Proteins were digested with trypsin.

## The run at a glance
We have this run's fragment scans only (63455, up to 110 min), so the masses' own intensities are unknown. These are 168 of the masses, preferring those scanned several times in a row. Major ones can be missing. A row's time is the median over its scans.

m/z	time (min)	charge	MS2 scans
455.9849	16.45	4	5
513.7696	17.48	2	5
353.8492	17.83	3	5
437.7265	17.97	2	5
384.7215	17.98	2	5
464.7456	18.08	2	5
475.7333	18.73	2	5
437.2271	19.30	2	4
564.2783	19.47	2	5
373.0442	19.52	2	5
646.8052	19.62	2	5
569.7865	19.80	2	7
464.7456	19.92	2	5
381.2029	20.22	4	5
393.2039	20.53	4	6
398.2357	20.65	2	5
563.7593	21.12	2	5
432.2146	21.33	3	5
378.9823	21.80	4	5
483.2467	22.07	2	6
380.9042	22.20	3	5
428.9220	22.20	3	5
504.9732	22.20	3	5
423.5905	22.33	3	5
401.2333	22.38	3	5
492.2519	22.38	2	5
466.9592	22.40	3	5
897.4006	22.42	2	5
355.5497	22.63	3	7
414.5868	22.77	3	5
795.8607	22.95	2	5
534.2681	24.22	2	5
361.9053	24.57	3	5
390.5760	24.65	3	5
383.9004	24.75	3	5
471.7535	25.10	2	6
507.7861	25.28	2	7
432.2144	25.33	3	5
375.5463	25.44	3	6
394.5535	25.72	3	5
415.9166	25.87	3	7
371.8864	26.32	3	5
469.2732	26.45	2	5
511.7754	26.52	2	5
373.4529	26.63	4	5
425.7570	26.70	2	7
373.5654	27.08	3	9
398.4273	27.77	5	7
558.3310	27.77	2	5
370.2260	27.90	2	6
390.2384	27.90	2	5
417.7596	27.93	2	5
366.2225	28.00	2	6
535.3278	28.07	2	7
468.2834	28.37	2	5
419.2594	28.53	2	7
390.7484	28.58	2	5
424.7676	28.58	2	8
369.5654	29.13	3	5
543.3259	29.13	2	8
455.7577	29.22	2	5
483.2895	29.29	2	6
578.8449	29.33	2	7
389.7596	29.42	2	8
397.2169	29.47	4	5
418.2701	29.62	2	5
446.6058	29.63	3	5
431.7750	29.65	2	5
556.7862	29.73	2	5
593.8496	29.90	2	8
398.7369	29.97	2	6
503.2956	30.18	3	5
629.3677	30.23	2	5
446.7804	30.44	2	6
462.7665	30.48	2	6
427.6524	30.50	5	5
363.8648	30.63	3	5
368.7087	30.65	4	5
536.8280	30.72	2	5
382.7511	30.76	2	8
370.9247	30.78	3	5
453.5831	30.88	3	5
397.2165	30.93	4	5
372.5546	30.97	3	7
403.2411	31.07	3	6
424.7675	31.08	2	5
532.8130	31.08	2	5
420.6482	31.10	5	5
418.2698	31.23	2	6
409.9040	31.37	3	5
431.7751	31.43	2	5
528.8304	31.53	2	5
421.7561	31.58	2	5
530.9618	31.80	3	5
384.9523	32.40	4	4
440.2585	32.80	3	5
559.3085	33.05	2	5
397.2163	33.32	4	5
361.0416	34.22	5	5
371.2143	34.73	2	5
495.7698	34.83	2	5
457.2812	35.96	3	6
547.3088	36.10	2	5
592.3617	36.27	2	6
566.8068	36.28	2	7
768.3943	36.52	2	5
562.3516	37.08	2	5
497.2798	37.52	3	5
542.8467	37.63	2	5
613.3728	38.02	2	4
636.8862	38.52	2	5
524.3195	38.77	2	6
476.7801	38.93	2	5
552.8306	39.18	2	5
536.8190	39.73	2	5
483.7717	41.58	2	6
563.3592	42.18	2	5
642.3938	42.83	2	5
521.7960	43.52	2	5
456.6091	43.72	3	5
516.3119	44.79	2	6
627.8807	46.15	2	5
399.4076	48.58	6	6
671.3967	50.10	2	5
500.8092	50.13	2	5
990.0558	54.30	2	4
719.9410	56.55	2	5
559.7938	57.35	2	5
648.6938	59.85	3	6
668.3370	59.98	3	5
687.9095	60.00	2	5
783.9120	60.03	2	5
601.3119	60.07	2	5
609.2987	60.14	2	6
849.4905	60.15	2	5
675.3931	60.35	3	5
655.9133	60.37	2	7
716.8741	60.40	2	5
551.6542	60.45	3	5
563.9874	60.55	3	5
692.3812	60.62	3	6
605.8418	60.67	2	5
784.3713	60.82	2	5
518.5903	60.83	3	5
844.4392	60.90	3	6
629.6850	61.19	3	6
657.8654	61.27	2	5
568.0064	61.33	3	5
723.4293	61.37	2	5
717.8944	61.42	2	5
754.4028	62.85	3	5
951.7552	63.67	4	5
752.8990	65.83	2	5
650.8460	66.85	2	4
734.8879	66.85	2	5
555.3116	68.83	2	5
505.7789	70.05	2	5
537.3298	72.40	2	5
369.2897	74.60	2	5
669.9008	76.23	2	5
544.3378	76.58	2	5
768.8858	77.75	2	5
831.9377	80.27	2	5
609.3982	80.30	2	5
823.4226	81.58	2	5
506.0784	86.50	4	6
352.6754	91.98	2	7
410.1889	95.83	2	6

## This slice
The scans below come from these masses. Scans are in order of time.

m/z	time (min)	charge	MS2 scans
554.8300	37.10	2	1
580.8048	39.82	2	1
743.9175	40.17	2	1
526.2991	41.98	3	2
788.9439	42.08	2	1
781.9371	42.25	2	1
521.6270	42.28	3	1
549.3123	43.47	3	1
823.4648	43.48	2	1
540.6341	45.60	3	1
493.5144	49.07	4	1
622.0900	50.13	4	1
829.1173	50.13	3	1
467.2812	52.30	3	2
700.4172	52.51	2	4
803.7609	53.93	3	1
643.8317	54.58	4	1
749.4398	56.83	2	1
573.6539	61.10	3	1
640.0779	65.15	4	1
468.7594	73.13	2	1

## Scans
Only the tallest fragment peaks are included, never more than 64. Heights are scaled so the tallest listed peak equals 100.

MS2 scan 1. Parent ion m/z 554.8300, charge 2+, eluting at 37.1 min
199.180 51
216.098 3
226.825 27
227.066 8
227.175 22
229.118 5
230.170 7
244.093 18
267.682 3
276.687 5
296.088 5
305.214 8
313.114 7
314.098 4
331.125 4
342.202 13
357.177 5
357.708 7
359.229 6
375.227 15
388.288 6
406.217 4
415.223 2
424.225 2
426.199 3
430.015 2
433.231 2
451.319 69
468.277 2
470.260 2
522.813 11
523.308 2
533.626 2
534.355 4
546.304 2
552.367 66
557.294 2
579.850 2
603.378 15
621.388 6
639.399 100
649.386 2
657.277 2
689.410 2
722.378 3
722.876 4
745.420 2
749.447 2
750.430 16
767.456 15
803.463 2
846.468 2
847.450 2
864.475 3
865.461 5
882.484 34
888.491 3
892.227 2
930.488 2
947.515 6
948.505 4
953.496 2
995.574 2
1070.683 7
Suggested sequence: LLDQSTK[TMTpro] (99%)
Annotated peaks:
a2: 199.180
internal QS: 216.098
b2: 227.175
internal LD: 229.118
internal DQ: 244.093
tag ion: 305.214
internal DQS-H2O: 313.114
internal DQS: 331.125
b3: 342.202
internal LDQ: 357.177
y4-H2O++: 375.227
y5-NH3++: 433.231
y1: 451.319
b4: 470.260
y2-H2O: 534.355
y2: 552.367
b5: 557.294
y3-H2O: 621.388
y3: 639.399
y4-H2O: 749.447
y4-NH3: 750.430
y4: 767.456
y5-H2O: 864.475
y5-NH3: 865.461
y5: 882.484
y6: 995.574

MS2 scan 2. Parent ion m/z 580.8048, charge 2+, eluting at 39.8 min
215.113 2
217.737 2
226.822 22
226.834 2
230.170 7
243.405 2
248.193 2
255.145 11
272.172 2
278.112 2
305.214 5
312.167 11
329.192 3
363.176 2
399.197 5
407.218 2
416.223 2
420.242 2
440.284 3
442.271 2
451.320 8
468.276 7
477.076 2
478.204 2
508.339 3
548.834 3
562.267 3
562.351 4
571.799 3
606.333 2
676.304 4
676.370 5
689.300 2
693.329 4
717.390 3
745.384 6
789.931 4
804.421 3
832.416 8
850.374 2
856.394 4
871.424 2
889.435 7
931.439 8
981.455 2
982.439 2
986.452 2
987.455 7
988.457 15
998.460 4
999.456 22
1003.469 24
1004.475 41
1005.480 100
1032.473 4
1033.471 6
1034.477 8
Suggested sequence: [TMTpro]-YNYSGPR (95%)
Annotated peaks:
y2-NH3: 255.145
y2: 272.172
tag ion: 305.214
y3-NH3: 312.167
y3: 329.192
y4-NH3: 399.197
y4: 416.223
a1: 440.284
b1: 468.276
parent-H2O++: 571.799
y6-NH3: 676.304
y6: 693.329
a3: 717.390
b3: 745.384
a4: 804.421
b4: 832.416
b5-H2O: 871.424
b5: 889.435

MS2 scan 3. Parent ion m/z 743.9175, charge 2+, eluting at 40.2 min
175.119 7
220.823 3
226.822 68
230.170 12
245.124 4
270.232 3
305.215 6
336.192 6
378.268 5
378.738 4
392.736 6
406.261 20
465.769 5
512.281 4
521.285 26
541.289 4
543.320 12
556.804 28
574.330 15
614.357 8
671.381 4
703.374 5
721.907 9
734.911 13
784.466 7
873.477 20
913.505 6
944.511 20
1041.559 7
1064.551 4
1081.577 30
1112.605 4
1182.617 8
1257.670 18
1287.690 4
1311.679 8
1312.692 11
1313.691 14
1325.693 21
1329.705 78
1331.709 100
Suggested sequence: [TMTpro]-THAGIEQAISR (99%)
Annotated peaks:
y1: 175.119
y2-NH3: 245.124
tag ion: 305.215
a1: 378.268
b5++: 392.736
b1: 406.261
b7-H2O++: 512.281
b7++: 521.285
y10++: 541.289
b2: 543.320
b8++: 556.804
y5: 574.330
b3: 614.357
b4: 671.381
y6: 703.374
parent-H2O++: 734.911
b5: 784.466
y8: 873.477
b6: 913.505
y9: 944.511
b7: 1041.559
y10-NH3: 1064.551
y10: 1081.577
b8: 1112.605

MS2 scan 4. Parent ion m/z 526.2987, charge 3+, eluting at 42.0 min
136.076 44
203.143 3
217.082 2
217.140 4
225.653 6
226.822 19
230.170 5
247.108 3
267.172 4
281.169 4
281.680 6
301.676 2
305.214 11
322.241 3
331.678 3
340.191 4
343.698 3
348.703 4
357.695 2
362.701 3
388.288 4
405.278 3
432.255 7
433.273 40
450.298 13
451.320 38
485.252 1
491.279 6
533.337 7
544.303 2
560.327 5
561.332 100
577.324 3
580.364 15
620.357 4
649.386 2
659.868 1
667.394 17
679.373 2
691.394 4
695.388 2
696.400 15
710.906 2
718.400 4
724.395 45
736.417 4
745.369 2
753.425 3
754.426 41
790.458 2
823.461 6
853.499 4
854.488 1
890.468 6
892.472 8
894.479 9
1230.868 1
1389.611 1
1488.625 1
Suggested sequence: [TMTpro]-QQYVSSEK[TMTpro] (99%)
Annotated peaks:
imm Y: 136.076
internal SE: 217.082
y2-H2O++: 281.680
tag ion: 305.214
a1: 405.278
b1: 433.273
y1: 451.320
a2: 533.337
b2-NH3: 544.303
b2: 561.332
y2: 580.364
y3-H2O: 649.386
y3: 667.394
a3: 696.400
b3: 724.395
y4-H2O: 736.417
y4: 754.426
b4: 823.461
y5: 853.499

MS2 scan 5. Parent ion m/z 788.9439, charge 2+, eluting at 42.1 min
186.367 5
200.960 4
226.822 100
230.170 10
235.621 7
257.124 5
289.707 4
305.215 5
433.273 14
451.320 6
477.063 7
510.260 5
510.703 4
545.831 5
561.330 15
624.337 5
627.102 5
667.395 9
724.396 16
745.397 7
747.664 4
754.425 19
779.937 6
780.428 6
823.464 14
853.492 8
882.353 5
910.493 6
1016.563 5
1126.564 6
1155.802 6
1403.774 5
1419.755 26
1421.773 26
Same neutral mass as scan 4, in a different charge state and at about the same time. Recurring here: that scan's b1, b2, b3, b4, y1, y3, y4 and y5.
Suggested sequence: [TMTpro]-QQYVSSEK[TMTpro] (99%)
Annotated peaks:
tag ion: 305.215
b1: 433.273
y1: 451.320
b2: 561.330
y3: 667.395
b3: 724.396
y4: 754.425
parent-H2O++: 779.937
parent-NH3++: 780.428
b4: 823.464
y5: 853.492
b5: 910.493
y6: 1016.563
b7: 1126.564

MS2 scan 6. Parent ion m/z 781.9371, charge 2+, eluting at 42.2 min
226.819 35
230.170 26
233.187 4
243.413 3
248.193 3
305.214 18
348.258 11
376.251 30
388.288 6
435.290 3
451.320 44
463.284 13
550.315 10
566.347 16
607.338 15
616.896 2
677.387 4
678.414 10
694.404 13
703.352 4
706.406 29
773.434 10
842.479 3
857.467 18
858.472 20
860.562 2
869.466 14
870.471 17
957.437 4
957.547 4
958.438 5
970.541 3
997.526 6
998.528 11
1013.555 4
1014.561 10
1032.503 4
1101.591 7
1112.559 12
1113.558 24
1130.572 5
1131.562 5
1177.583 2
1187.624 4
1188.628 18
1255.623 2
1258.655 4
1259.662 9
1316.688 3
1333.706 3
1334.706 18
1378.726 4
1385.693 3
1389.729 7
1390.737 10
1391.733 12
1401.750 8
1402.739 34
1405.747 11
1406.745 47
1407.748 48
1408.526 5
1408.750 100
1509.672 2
Suggested sequence: [TMTpro]-ASSGVYQDK[TMTpro] (99%)
Annotated peaks:
tag ion: 305.214
a1: 348.258
b1: 376.251
a2: 435.290
y1: 451.320
b2: 463.284
b3: 550.315
y2: 566.347
b4: 607.338
a5: 678.414
y3: 694.404
b5: 706.406
y4: 857.467
y4 M+1: 858.472
b6: 869.466
b7: 997.526
y6: 1013.555
b8: 1112.559
y8: 1187.624

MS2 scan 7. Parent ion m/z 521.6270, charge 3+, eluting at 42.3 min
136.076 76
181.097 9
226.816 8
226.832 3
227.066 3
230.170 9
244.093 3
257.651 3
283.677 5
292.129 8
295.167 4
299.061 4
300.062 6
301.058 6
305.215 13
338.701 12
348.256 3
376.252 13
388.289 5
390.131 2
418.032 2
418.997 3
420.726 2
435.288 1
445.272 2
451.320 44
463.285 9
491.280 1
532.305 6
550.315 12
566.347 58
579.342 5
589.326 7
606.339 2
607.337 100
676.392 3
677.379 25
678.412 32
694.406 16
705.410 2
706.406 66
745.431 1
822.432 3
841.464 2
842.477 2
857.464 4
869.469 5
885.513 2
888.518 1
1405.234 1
Same neutral mass as scan 6, in a different charge state and at about the same time. Recurring here: scan 6's b3, b4, b5, b6, y1, y2, y3 and y4.
Suggested sequence: [TMTpro]-ASSGVYQDK[TMTpro] (99%)
Annotated peaks:
imm Y: 136.076
internal QD: 244.093
y2++: 283.677
internal YQ: 292.129
tag ion: 305.215
y3-H2O++: 338.701
a1: 348.256
b1: 376.252
y4-NH3++: 420.726
a2: 435.288
b2-H2O: 445.272
y1: 451.320
b2: 463.285
b3-H2O: 532.305
b3: 550.315
y2: 566.347
a4: 579.342
b4-H2O: 589.326
b4: 607.337
y3-H2O: 676.392
y3-NH3: 677.379
a5: 678.412
y3: 694.406
b5: 706.406
y4: 857.464
b6: 869.469

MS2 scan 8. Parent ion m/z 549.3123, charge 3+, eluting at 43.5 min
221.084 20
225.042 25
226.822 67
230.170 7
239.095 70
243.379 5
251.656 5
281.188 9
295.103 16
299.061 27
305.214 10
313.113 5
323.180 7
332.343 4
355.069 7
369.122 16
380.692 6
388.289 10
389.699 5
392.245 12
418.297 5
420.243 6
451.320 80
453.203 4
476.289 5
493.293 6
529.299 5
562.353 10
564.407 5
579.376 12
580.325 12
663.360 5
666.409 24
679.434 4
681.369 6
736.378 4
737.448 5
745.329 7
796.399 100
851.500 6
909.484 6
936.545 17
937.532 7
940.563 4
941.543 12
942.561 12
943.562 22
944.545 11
Suggested sequence: [TMTpro]-STSTDLASQK[TMTpro] (99%)
Annotated peaks:
tag ion: 305.214
b1: 392.245
y1: 451.320
b2: 493.293
y2-NH3: 562.353
y2: 579.376
b3: 580.325
b4-H2O: 663.360
y3: 666.409
b4: 681.369
y4: 737.448
b5: 796.399
b6: 909.484

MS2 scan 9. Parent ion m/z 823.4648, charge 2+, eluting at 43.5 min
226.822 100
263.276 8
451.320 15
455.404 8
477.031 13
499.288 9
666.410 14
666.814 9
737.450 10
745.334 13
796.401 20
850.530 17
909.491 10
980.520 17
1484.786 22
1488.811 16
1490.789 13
Same neutral mass as scan 8, at another charge and at about the same time. Recurring here: that scan's b5, b6, y1, y3 and y4.
Suggested sequence: [TMTpro]-STSTDLASQK[TMTpro] (90%)
Annotated peaks:
y1: 451.320
y3: 666.410
y4: 737.450
b5: 796.401
y5: 850.530
b6: 909.491
b7: 980.520

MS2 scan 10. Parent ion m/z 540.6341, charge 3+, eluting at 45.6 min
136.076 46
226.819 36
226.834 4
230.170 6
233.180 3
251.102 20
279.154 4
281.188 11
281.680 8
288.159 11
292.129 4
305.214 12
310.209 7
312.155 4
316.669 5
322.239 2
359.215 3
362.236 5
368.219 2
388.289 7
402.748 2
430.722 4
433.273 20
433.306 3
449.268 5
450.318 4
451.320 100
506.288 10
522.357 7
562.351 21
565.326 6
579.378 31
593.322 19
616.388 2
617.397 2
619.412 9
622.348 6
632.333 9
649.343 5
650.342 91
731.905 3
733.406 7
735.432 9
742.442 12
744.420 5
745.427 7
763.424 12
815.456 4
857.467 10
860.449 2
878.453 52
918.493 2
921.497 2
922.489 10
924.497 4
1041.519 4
Suggested sequence: [TMTpro]-GSGSGIDYQK[TMTpro] (99%)
Annotated peaks:
imm Y: 136.076
y2-NH3++: 281.680
internal YQ: 292.129
tag ion: 305.214
b1: 362.236
y1-H2O: 433.306
b2: 449.268
y1: 451.320
b3: 506.288
y2-NH3: 562.351
a4: 565.326
y2: 579.378
b4: 593.322
a5: 622.348
b5-H2O: 632.333
b5: 650.342
a6: 735.432
y3: 742.442
b6: 763.424
y4: 857.467
b7-H2O: 860.449
b7: 878.453
b8: 1041.519

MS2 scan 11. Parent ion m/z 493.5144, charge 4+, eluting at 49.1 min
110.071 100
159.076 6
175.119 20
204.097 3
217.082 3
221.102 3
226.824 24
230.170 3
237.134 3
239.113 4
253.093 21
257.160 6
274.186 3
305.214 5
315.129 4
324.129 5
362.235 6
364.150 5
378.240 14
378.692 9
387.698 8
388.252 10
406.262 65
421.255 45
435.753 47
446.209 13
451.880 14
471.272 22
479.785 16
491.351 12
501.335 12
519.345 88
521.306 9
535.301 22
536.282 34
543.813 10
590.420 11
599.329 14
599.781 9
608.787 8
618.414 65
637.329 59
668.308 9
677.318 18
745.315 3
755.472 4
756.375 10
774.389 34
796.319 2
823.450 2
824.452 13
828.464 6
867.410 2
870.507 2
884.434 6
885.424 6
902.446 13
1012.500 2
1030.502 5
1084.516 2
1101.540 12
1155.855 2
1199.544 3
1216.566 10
Suggested sequence: [TMTpro]-TLVHDAQQHTDFVR (99%)
Annotated peaks:
imm H: 110.071
y1: 175.119
internal TD: 217.082
internal HT-H2O: 221.102
internal VH: 237.134
internal HT: 239.113
internal HD: 253.093
y2-NH3: 257.160
y2: 274.186
tag ion: 305.214
internal DAQ: 315.129
internal HDA: 324.129
internal TDF: 364.150
b4++: 378.240
y6-H2O++: 378.692
y6++: 387.698
b1: 406.262
y3: 421.255
b5++: 435.753
y11+++: 451.880
b6++: 471.272
a2: 491.351
b2-H2O: 501.335
b2: 519.345
b7++: 535.301
y4: 536.282
a3: 590.420
b8++: 599.329
y10-H2O++: 599.781
y10++: 608.787
b3: 618.414
y5: 637.329
y11-H2O++: 668.308
y11++: 677.318
b4: 755.472
y6-H2O: 756.375
y6: 774.389
b5: 870.507
y7-H2O: 884.434
y7-NH3: 885.424
y7: 902.446
y8-H2O: 1012.500
y8: 1030.502
y9-NH3: 1084.516
y9: 1101.540
y10-NH3: 1199.544
y10: 1216.566

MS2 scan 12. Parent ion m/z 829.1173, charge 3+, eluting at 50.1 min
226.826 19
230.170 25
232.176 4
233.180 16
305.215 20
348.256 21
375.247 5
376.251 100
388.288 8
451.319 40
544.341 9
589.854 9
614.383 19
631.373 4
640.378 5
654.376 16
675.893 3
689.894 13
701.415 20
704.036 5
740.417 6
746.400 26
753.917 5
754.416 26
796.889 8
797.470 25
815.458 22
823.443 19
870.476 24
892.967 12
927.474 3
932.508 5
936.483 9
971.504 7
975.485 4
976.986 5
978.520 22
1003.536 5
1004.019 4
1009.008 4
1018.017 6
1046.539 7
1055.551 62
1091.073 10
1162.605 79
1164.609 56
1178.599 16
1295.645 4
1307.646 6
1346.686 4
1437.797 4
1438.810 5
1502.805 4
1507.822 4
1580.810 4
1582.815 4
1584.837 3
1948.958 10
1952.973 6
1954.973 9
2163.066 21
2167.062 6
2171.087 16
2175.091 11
Suggested sequence: [TMTpro]-APASDK[TMTpro]EAEYNSYK[TMTpro] (99%)
Annotated peaks:
tag ion: 305.215
a1: 348.256
b1: 376.251
y1: 451.319
b3: 544.341
b6++: 589.854
y2: 614.383
b4: 631.373
b7++: 654.376
b8++: 689.894
y3: 701.415
y13+++: 704.036
b5: 746.400
b9++: 754.416
y4: 815.458
parent-NH3+++: 823.443
y9++: 870.476
b11++: 892.967
b12-H2O++: 927.474
b12++: 936.483
y11++: 971.504
y5: 978.520
b13-H2O++: 1009.008
b13++: 1018.017
y13-H2O++: 1046.539
y13++: 1055.551
y7: 1178.599
y8: 1307.646
b9: 1507.822

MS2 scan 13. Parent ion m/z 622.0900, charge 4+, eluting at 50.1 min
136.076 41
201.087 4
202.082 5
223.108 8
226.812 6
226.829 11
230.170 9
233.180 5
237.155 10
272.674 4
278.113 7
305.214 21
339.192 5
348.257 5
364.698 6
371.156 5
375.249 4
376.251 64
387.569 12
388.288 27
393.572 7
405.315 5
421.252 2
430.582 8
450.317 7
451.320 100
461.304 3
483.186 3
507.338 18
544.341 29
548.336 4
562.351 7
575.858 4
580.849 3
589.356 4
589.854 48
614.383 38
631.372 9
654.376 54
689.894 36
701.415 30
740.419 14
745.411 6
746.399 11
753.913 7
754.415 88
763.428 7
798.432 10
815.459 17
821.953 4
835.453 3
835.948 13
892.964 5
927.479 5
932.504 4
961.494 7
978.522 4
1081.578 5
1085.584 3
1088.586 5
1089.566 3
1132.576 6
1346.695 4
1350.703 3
Same neutral mass as scan 12, in a different charge state and at about the same time. Shared peaks include scan 12's b8++, b9++, b11++, y1, y2, y3, y4 and y5.
Suggested sequence: [TMTpro]-APASDK[TMTpro]EAEYNSYK[TMTpro] (99%)
Annotated peaks:
imm Y: 136.076
internal EA: 201.087
internal NS: 202.082
internal YN: 278.113
tag ion: 305.214
a1: 348.257
internal PASD: 371.156
b1: 376.251
y1: 451.320
b3: 544.341
internal DK[TMTpro]: 548.336
internal K[TMTpro]E: 562.351
b6-H2O++: 580.849
b6++: 589.854
y2: 614.383
b4: 631.372
b7++: 654.376
b8++: 689.894
y3: 701.415
b9-H2O++: 745.411
b5: 746.399
b9++: 754.415
y4-NH3: 798.432
y4: 815.459
b10++: 835.948
b11++: 892.964
b12-H2O++: 927.479
internal PASDK[TMTpro]E: 932.504
y5-NH3: 961.494
y5: 978.522

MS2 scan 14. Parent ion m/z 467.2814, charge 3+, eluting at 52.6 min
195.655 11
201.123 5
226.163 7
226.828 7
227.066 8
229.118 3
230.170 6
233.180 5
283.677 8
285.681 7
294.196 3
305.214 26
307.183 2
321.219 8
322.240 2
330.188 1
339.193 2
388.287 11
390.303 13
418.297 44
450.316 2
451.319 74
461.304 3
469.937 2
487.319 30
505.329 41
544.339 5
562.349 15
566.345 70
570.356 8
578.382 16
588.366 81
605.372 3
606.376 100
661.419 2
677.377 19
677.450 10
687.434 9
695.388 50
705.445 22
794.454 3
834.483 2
Suggested sequence: [TMTpro]-ISTVEDK[TMTpro] (98%)
Annotated peaks:
internal TV: 201.123
y1++: 226.163
internal VE: 229.118
y2++: 283.677
tag ion: 305.214
y3-H2O++: 339.193
a1: 390.303
b1: 418.297
y1: 451.319
b2-H2O: 487.319
b2: 505.329
y2: 566.345
a3: 578.382
b3-H2O: 588.366
b3: 606.376
y3-H2O: 677.377
a4: 677.450
b4-H2O: 687.434
y3: 695.388
b4: 705.445
y4: 794.454
b5: 834.483

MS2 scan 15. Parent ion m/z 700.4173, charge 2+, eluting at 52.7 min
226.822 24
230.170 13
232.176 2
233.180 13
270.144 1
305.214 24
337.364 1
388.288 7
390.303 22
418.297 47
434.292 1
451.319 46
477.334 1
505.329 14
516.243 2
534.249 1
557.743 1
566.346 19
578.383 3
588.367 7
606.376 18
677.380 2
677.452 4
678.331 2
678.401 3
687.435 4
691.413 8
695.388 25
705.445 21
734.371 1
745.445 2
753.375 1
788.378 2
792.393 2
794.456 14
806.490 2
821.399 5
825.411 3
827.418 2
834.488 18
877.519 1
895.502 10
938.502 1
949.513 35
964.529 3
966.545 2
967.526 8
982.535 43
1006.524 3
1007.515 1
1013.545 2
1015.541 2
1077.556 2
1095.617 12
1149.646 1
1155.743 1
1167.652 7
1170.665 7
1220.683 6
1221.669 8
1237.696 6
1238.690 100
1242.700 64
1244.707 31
Same neutral mass as scan 14, at another charge and at about the same time. Shared peaks include that scan's b2, b3, b4, b5, y1, y2, y3 and y4.
Suggested sequence: [TMTpro]-ISTVEDK[TMTpro] (99%)
Annotated peaks:
tag ion: 305.214
a1: 390.303
b1: 418.297
y1-NH3: 434.292
y1: 451.319
a2: 477.334
b2: 505.329
y2: 566.346
a3: 578.383
b3-H2O: 588.367
b3: 606.376
y3-H2O: 677.380
a4: 677.452
b4-H2O: 687.435
parent-H2O++: 691.413
y3: 695.388
b4: 705.445
y4: 794.456
a5: 806.490
b5: 834.488
y5: 895.502
b6: 949.513
y6-H2O: 964.529
y6: 982.535

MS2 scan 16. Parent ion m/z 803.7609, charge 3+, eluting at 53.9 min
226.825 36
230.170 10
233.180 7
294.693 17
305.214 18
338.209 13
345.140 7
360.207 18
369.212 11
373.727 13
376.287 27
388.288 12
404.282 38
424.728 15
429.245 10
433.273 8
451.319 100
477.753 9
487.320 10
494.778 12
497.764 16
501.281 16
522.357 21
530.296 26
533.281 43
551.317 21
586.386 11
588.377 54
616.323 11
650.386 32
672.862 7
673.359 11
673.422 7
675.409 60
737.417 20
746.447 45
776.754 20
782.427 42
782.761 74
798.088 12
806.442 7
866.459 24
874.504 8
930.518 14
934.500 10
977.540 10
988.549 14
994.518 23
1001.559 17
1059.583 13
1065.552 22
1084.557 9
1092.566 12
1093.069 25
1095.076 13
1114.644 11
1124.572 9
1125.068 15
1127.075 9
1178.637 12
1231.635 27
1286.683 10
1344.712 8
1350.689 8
Suggested sequence: [TMTpro]-VM[Oxidation]VSEQALGDANQASHK[TMTpro] (99%)
Annotated peaks:
y2++: 294.693
tag ion: 305.214
y3++: 338.209
internal SEQ: 345.140
y4++: 373.727
a1: 376.287
b1: 404.282
y5-NH3++: 429.245
y1: 451.319
b2-CH4SO: 487.320
y6++: 494.778
y7++: 530.296
b2: 551.317
b3-CH4SO: 586.386
y2: 588.377
y9++: 616.323
b3: 650.386
y10++: 672.862
y10++ M+1: 673.359
b4-CH4SO: 673.422
y3: 675.409
b4: 737.417
y4: 746.447
parent-CH4SO+++: 782.427
parent-CH4SO+++ M+1: 782.761
parent-NH3+++: 798.088
b5: 866.459
y5: 874.504
b6-CH4SO: 930.518
y6: 988.549
b6: 994.518
b7-CH4SO: 1001.559
y7: 1059.583
b7: 1065.552
b8-CH4SO: 1114.644
b8: 1178.637
y9: 1231.635
b10-CH4SO: 1286.683
y10: 1344.712
b10: 1350.689

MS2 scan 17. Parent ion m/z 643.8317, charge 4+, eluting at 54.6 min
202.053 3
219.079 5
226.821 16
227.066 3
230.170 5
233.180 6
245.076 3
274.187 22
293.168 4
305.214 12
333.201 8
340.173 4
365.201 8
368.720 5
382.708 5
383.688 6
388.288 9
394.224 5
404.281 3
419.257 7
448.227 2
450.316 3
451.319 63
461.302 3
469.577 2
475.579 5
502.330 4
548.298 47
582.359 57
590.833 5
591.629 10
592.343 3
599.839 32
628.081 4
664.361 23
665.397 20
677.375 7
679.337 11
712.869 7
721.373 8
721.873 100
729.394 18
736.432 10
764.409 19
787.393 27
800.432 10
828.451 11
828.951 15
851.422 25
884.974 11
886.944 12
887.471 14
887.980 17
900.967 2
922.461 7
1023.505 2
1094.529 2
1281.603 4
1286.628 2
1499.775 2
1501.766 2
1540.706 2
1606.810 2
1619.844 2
Suggested sequence: [TMTpro]-NEMSK[TMTpro]EDMQAAM[Oxidation]MK[TMTpro] (98%)
Annotated peaks:
internal MS: 219.079
internal ED-H2O: 227.066
internal ED: 245.076
tag ion: 305.214
y3-CH4SO++: 333.201
y3++: 365.201
b1: 419.257
y1: 451.319
b2: 548.298
y2: 582.359
b5-H2O++: 590.833
b5++: 599.839
b6++: 664.361
y3-CH4SO: 665.397
internal K[TMTpro]ED: 677.375
b3: 679.337
b7-H2O++: 712.869
b7++: 721.873
y3: 729.394
y4-CH4SO: 736.432
internal SK[TMTpro]ED: 764.409
b8++: 787.393
y4: 800.432
b9++: 851.422
b10++: 886.944
b11++: 922.461

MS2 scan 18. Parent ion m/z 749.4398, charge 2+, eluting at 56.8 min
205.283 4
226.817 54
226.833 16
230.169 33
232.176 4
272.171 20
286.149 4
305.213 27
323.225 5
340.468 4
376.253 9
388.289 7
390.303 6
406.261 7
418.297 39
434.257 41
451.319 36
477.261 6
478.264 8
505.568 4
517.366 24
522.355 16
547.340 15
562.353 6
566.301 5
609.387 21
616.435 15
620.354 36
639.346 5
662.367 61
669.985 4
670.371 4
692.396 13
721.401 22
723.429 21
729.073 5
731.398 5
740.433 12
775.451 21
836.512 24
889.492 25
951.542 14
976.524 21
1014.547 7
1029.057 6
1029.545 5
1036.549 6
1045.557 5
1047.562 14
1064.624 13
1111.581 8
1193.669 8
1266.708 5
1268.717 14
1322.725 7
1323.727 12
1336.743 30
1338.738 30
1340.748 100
Suggested sequence: [TMTpro]-EIDLNSAK[TMTpro] (85%) or [TMTpro]-EIDINSAK[TMTpro] (15%)
The sequence fits with Ile and with Leu.
Annotated peaks (best match):
tag ion: 305.213
a1: 406.261
b1: 434.257
y1: 451.319
y2: 522.355
b2: 547.340
y3: 609.387
b3: 662.367
y4: 723.429
parent-H2O++: 740.433
b4: 775.451
y5: 836.512
b5: 889.492
y6: 951.542
b6: 976.524
b7-H2O: 1029.545
b7: 1047.562
y7: 1064.624

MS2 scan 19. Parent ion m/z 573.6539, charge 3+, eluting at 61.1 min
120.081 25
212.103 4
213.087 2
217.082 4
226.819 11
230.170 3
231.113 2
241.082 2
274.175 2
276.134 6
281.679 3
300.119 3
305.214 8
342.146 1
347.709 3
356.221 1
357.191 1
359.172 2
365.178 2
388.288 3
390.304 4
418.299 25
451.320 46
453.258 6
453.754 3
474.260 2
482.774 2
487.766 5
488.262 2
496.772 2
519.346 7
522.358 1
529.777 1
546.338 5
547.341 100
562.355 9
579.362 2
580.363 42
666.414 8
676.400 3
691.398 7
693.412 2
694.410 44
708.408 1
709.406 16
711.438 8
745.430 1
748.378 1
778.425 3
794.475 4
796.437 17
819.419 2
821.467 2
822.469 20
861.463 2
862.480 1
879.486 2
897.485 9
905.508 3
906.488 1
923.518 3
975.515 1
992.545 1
Suggested sequence: [TMTpro]-LEFQTSEEK[TMTpro] (99%)
Annotated peaks:
imm F: 120.081
internal SE: 217.082
internal FQ: 276.134
y2-H2O++: 281.679
tag ion: 305.214
a1: 390.304
b1: 418.299
y1: 451.320
a2: 519.346
b2: 547.341
y2-H2O: 562.355
y2: 580.363
a3: 666.414
b3-H2O: 676.400
y3-H2O: 691.398
b3: 694.410
y3: 709.406
y4-H2O: 778.425
a4: 794.475
y4: 796.437
b4: 822.469
y5: 897.485
b5-H2O: 905.508
b5-NH3: 906.488
b5: 923.518
b6-H2O: 992.545

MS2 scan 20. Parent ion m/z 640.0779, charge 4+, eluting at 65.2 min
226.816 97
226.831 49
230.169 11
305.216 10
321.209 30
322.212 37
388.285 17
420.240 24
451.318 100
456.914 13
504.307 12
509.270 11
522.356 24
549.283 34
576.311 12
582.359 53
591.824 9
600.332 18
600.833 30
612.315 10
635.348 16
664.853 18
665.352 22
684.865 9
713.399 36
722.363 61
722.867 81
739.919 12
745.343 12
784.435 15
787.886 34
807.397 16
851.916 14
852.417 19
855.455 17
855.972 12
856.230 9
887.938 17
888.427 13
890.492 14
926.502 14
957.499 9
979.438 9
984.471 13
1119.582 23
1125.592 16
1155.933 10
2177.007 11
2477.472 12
Suggested sequence: [TMTpro]-N[Deamidated]EMSK[TMTpro]EDMQAAMMK[TMTpro] (99%)
Annotated peaks:
tag ion: 305.216
b1: 420.240
y1: 451.318
b2: 549.283
y2: 582.359
b5-NH3++: 591.824
b5++: 600.332
b6++: 664.853
b6++ M+1: 665.352
y3: 713.399
b7++: 722.363
b7++ M+1: 722.867
y4: 784.435
b8++: 787.886
b9++: 851.916
b9++ M+1: 852.417

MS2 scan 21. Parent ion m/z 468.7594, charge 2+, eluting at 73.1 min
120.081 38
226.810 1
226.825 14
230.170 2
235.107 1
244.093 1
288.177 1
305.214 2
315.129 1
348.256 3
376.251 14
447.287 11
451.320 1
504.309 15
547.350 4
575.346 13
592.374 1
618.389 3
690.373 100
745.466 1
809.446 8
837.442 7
Suggested sequence: unassigned

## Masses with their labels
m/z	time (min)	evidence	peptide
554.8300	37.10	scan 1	LLDQSTK[TMTpro]
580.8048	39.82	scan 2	[TMTpro]-YNYSGPR
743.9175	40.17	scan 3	[TMTpro]-THAGIEQAISR
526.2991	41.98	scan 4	[TMTpro]-QQYVSSEK[TMTpro]
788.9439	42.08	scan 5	[TMTpro]-QQYVSSEK[TMTpro]
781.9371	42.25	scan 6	[TMTpro]-ASSGVYQDK[TMTpro]
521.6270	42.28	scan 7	[TMTpro]-ASSGVYQDK[TMTpro]
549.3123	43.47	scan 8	[TMTpro]-STSTDLASQK[TMTpro]
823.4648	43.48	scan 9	[TMTpro]-STSTDLASQK[TMTpro]
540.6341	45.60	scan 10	[TMTpro]-GSGSGIDYQK[TMTpro]
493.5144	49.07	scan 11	[TMTpro]-TLVHDAQQHTDFVR
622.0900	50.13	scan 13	[TMTpro]-APASDK[TMTpro]EAEYNSYK[TMTpro]
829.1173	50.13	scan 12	[TMTpro]-APASDK[TMTpro]EAEYNSYK[TMTpro]
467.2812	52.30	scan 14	[TMTpro]-ISTVEDK[TMTpro]
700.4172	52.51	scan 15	[TMTpro]-ISTVEDK[TMTpro]
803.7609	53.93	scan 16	[TMTpro]-VM[Oxidation]VSEQALGDANQASHK[TMTpro]
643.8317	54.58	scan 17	[TMTpro]-NEMSK[TMTpro]EDMQAAM[Oxidation]MK[TMTpro]
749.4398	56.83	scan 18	[TMTpro]-EIDLNSAK[TMTpro]
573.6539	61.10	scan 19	[TMTpro]-LEFQTSEEK[TMTpro]
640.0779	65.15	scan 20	[TMTpro]-N[Deamidated]EMSK[TMTpro]EDMQAAMMK[TMTpro]
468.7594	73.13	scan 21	no label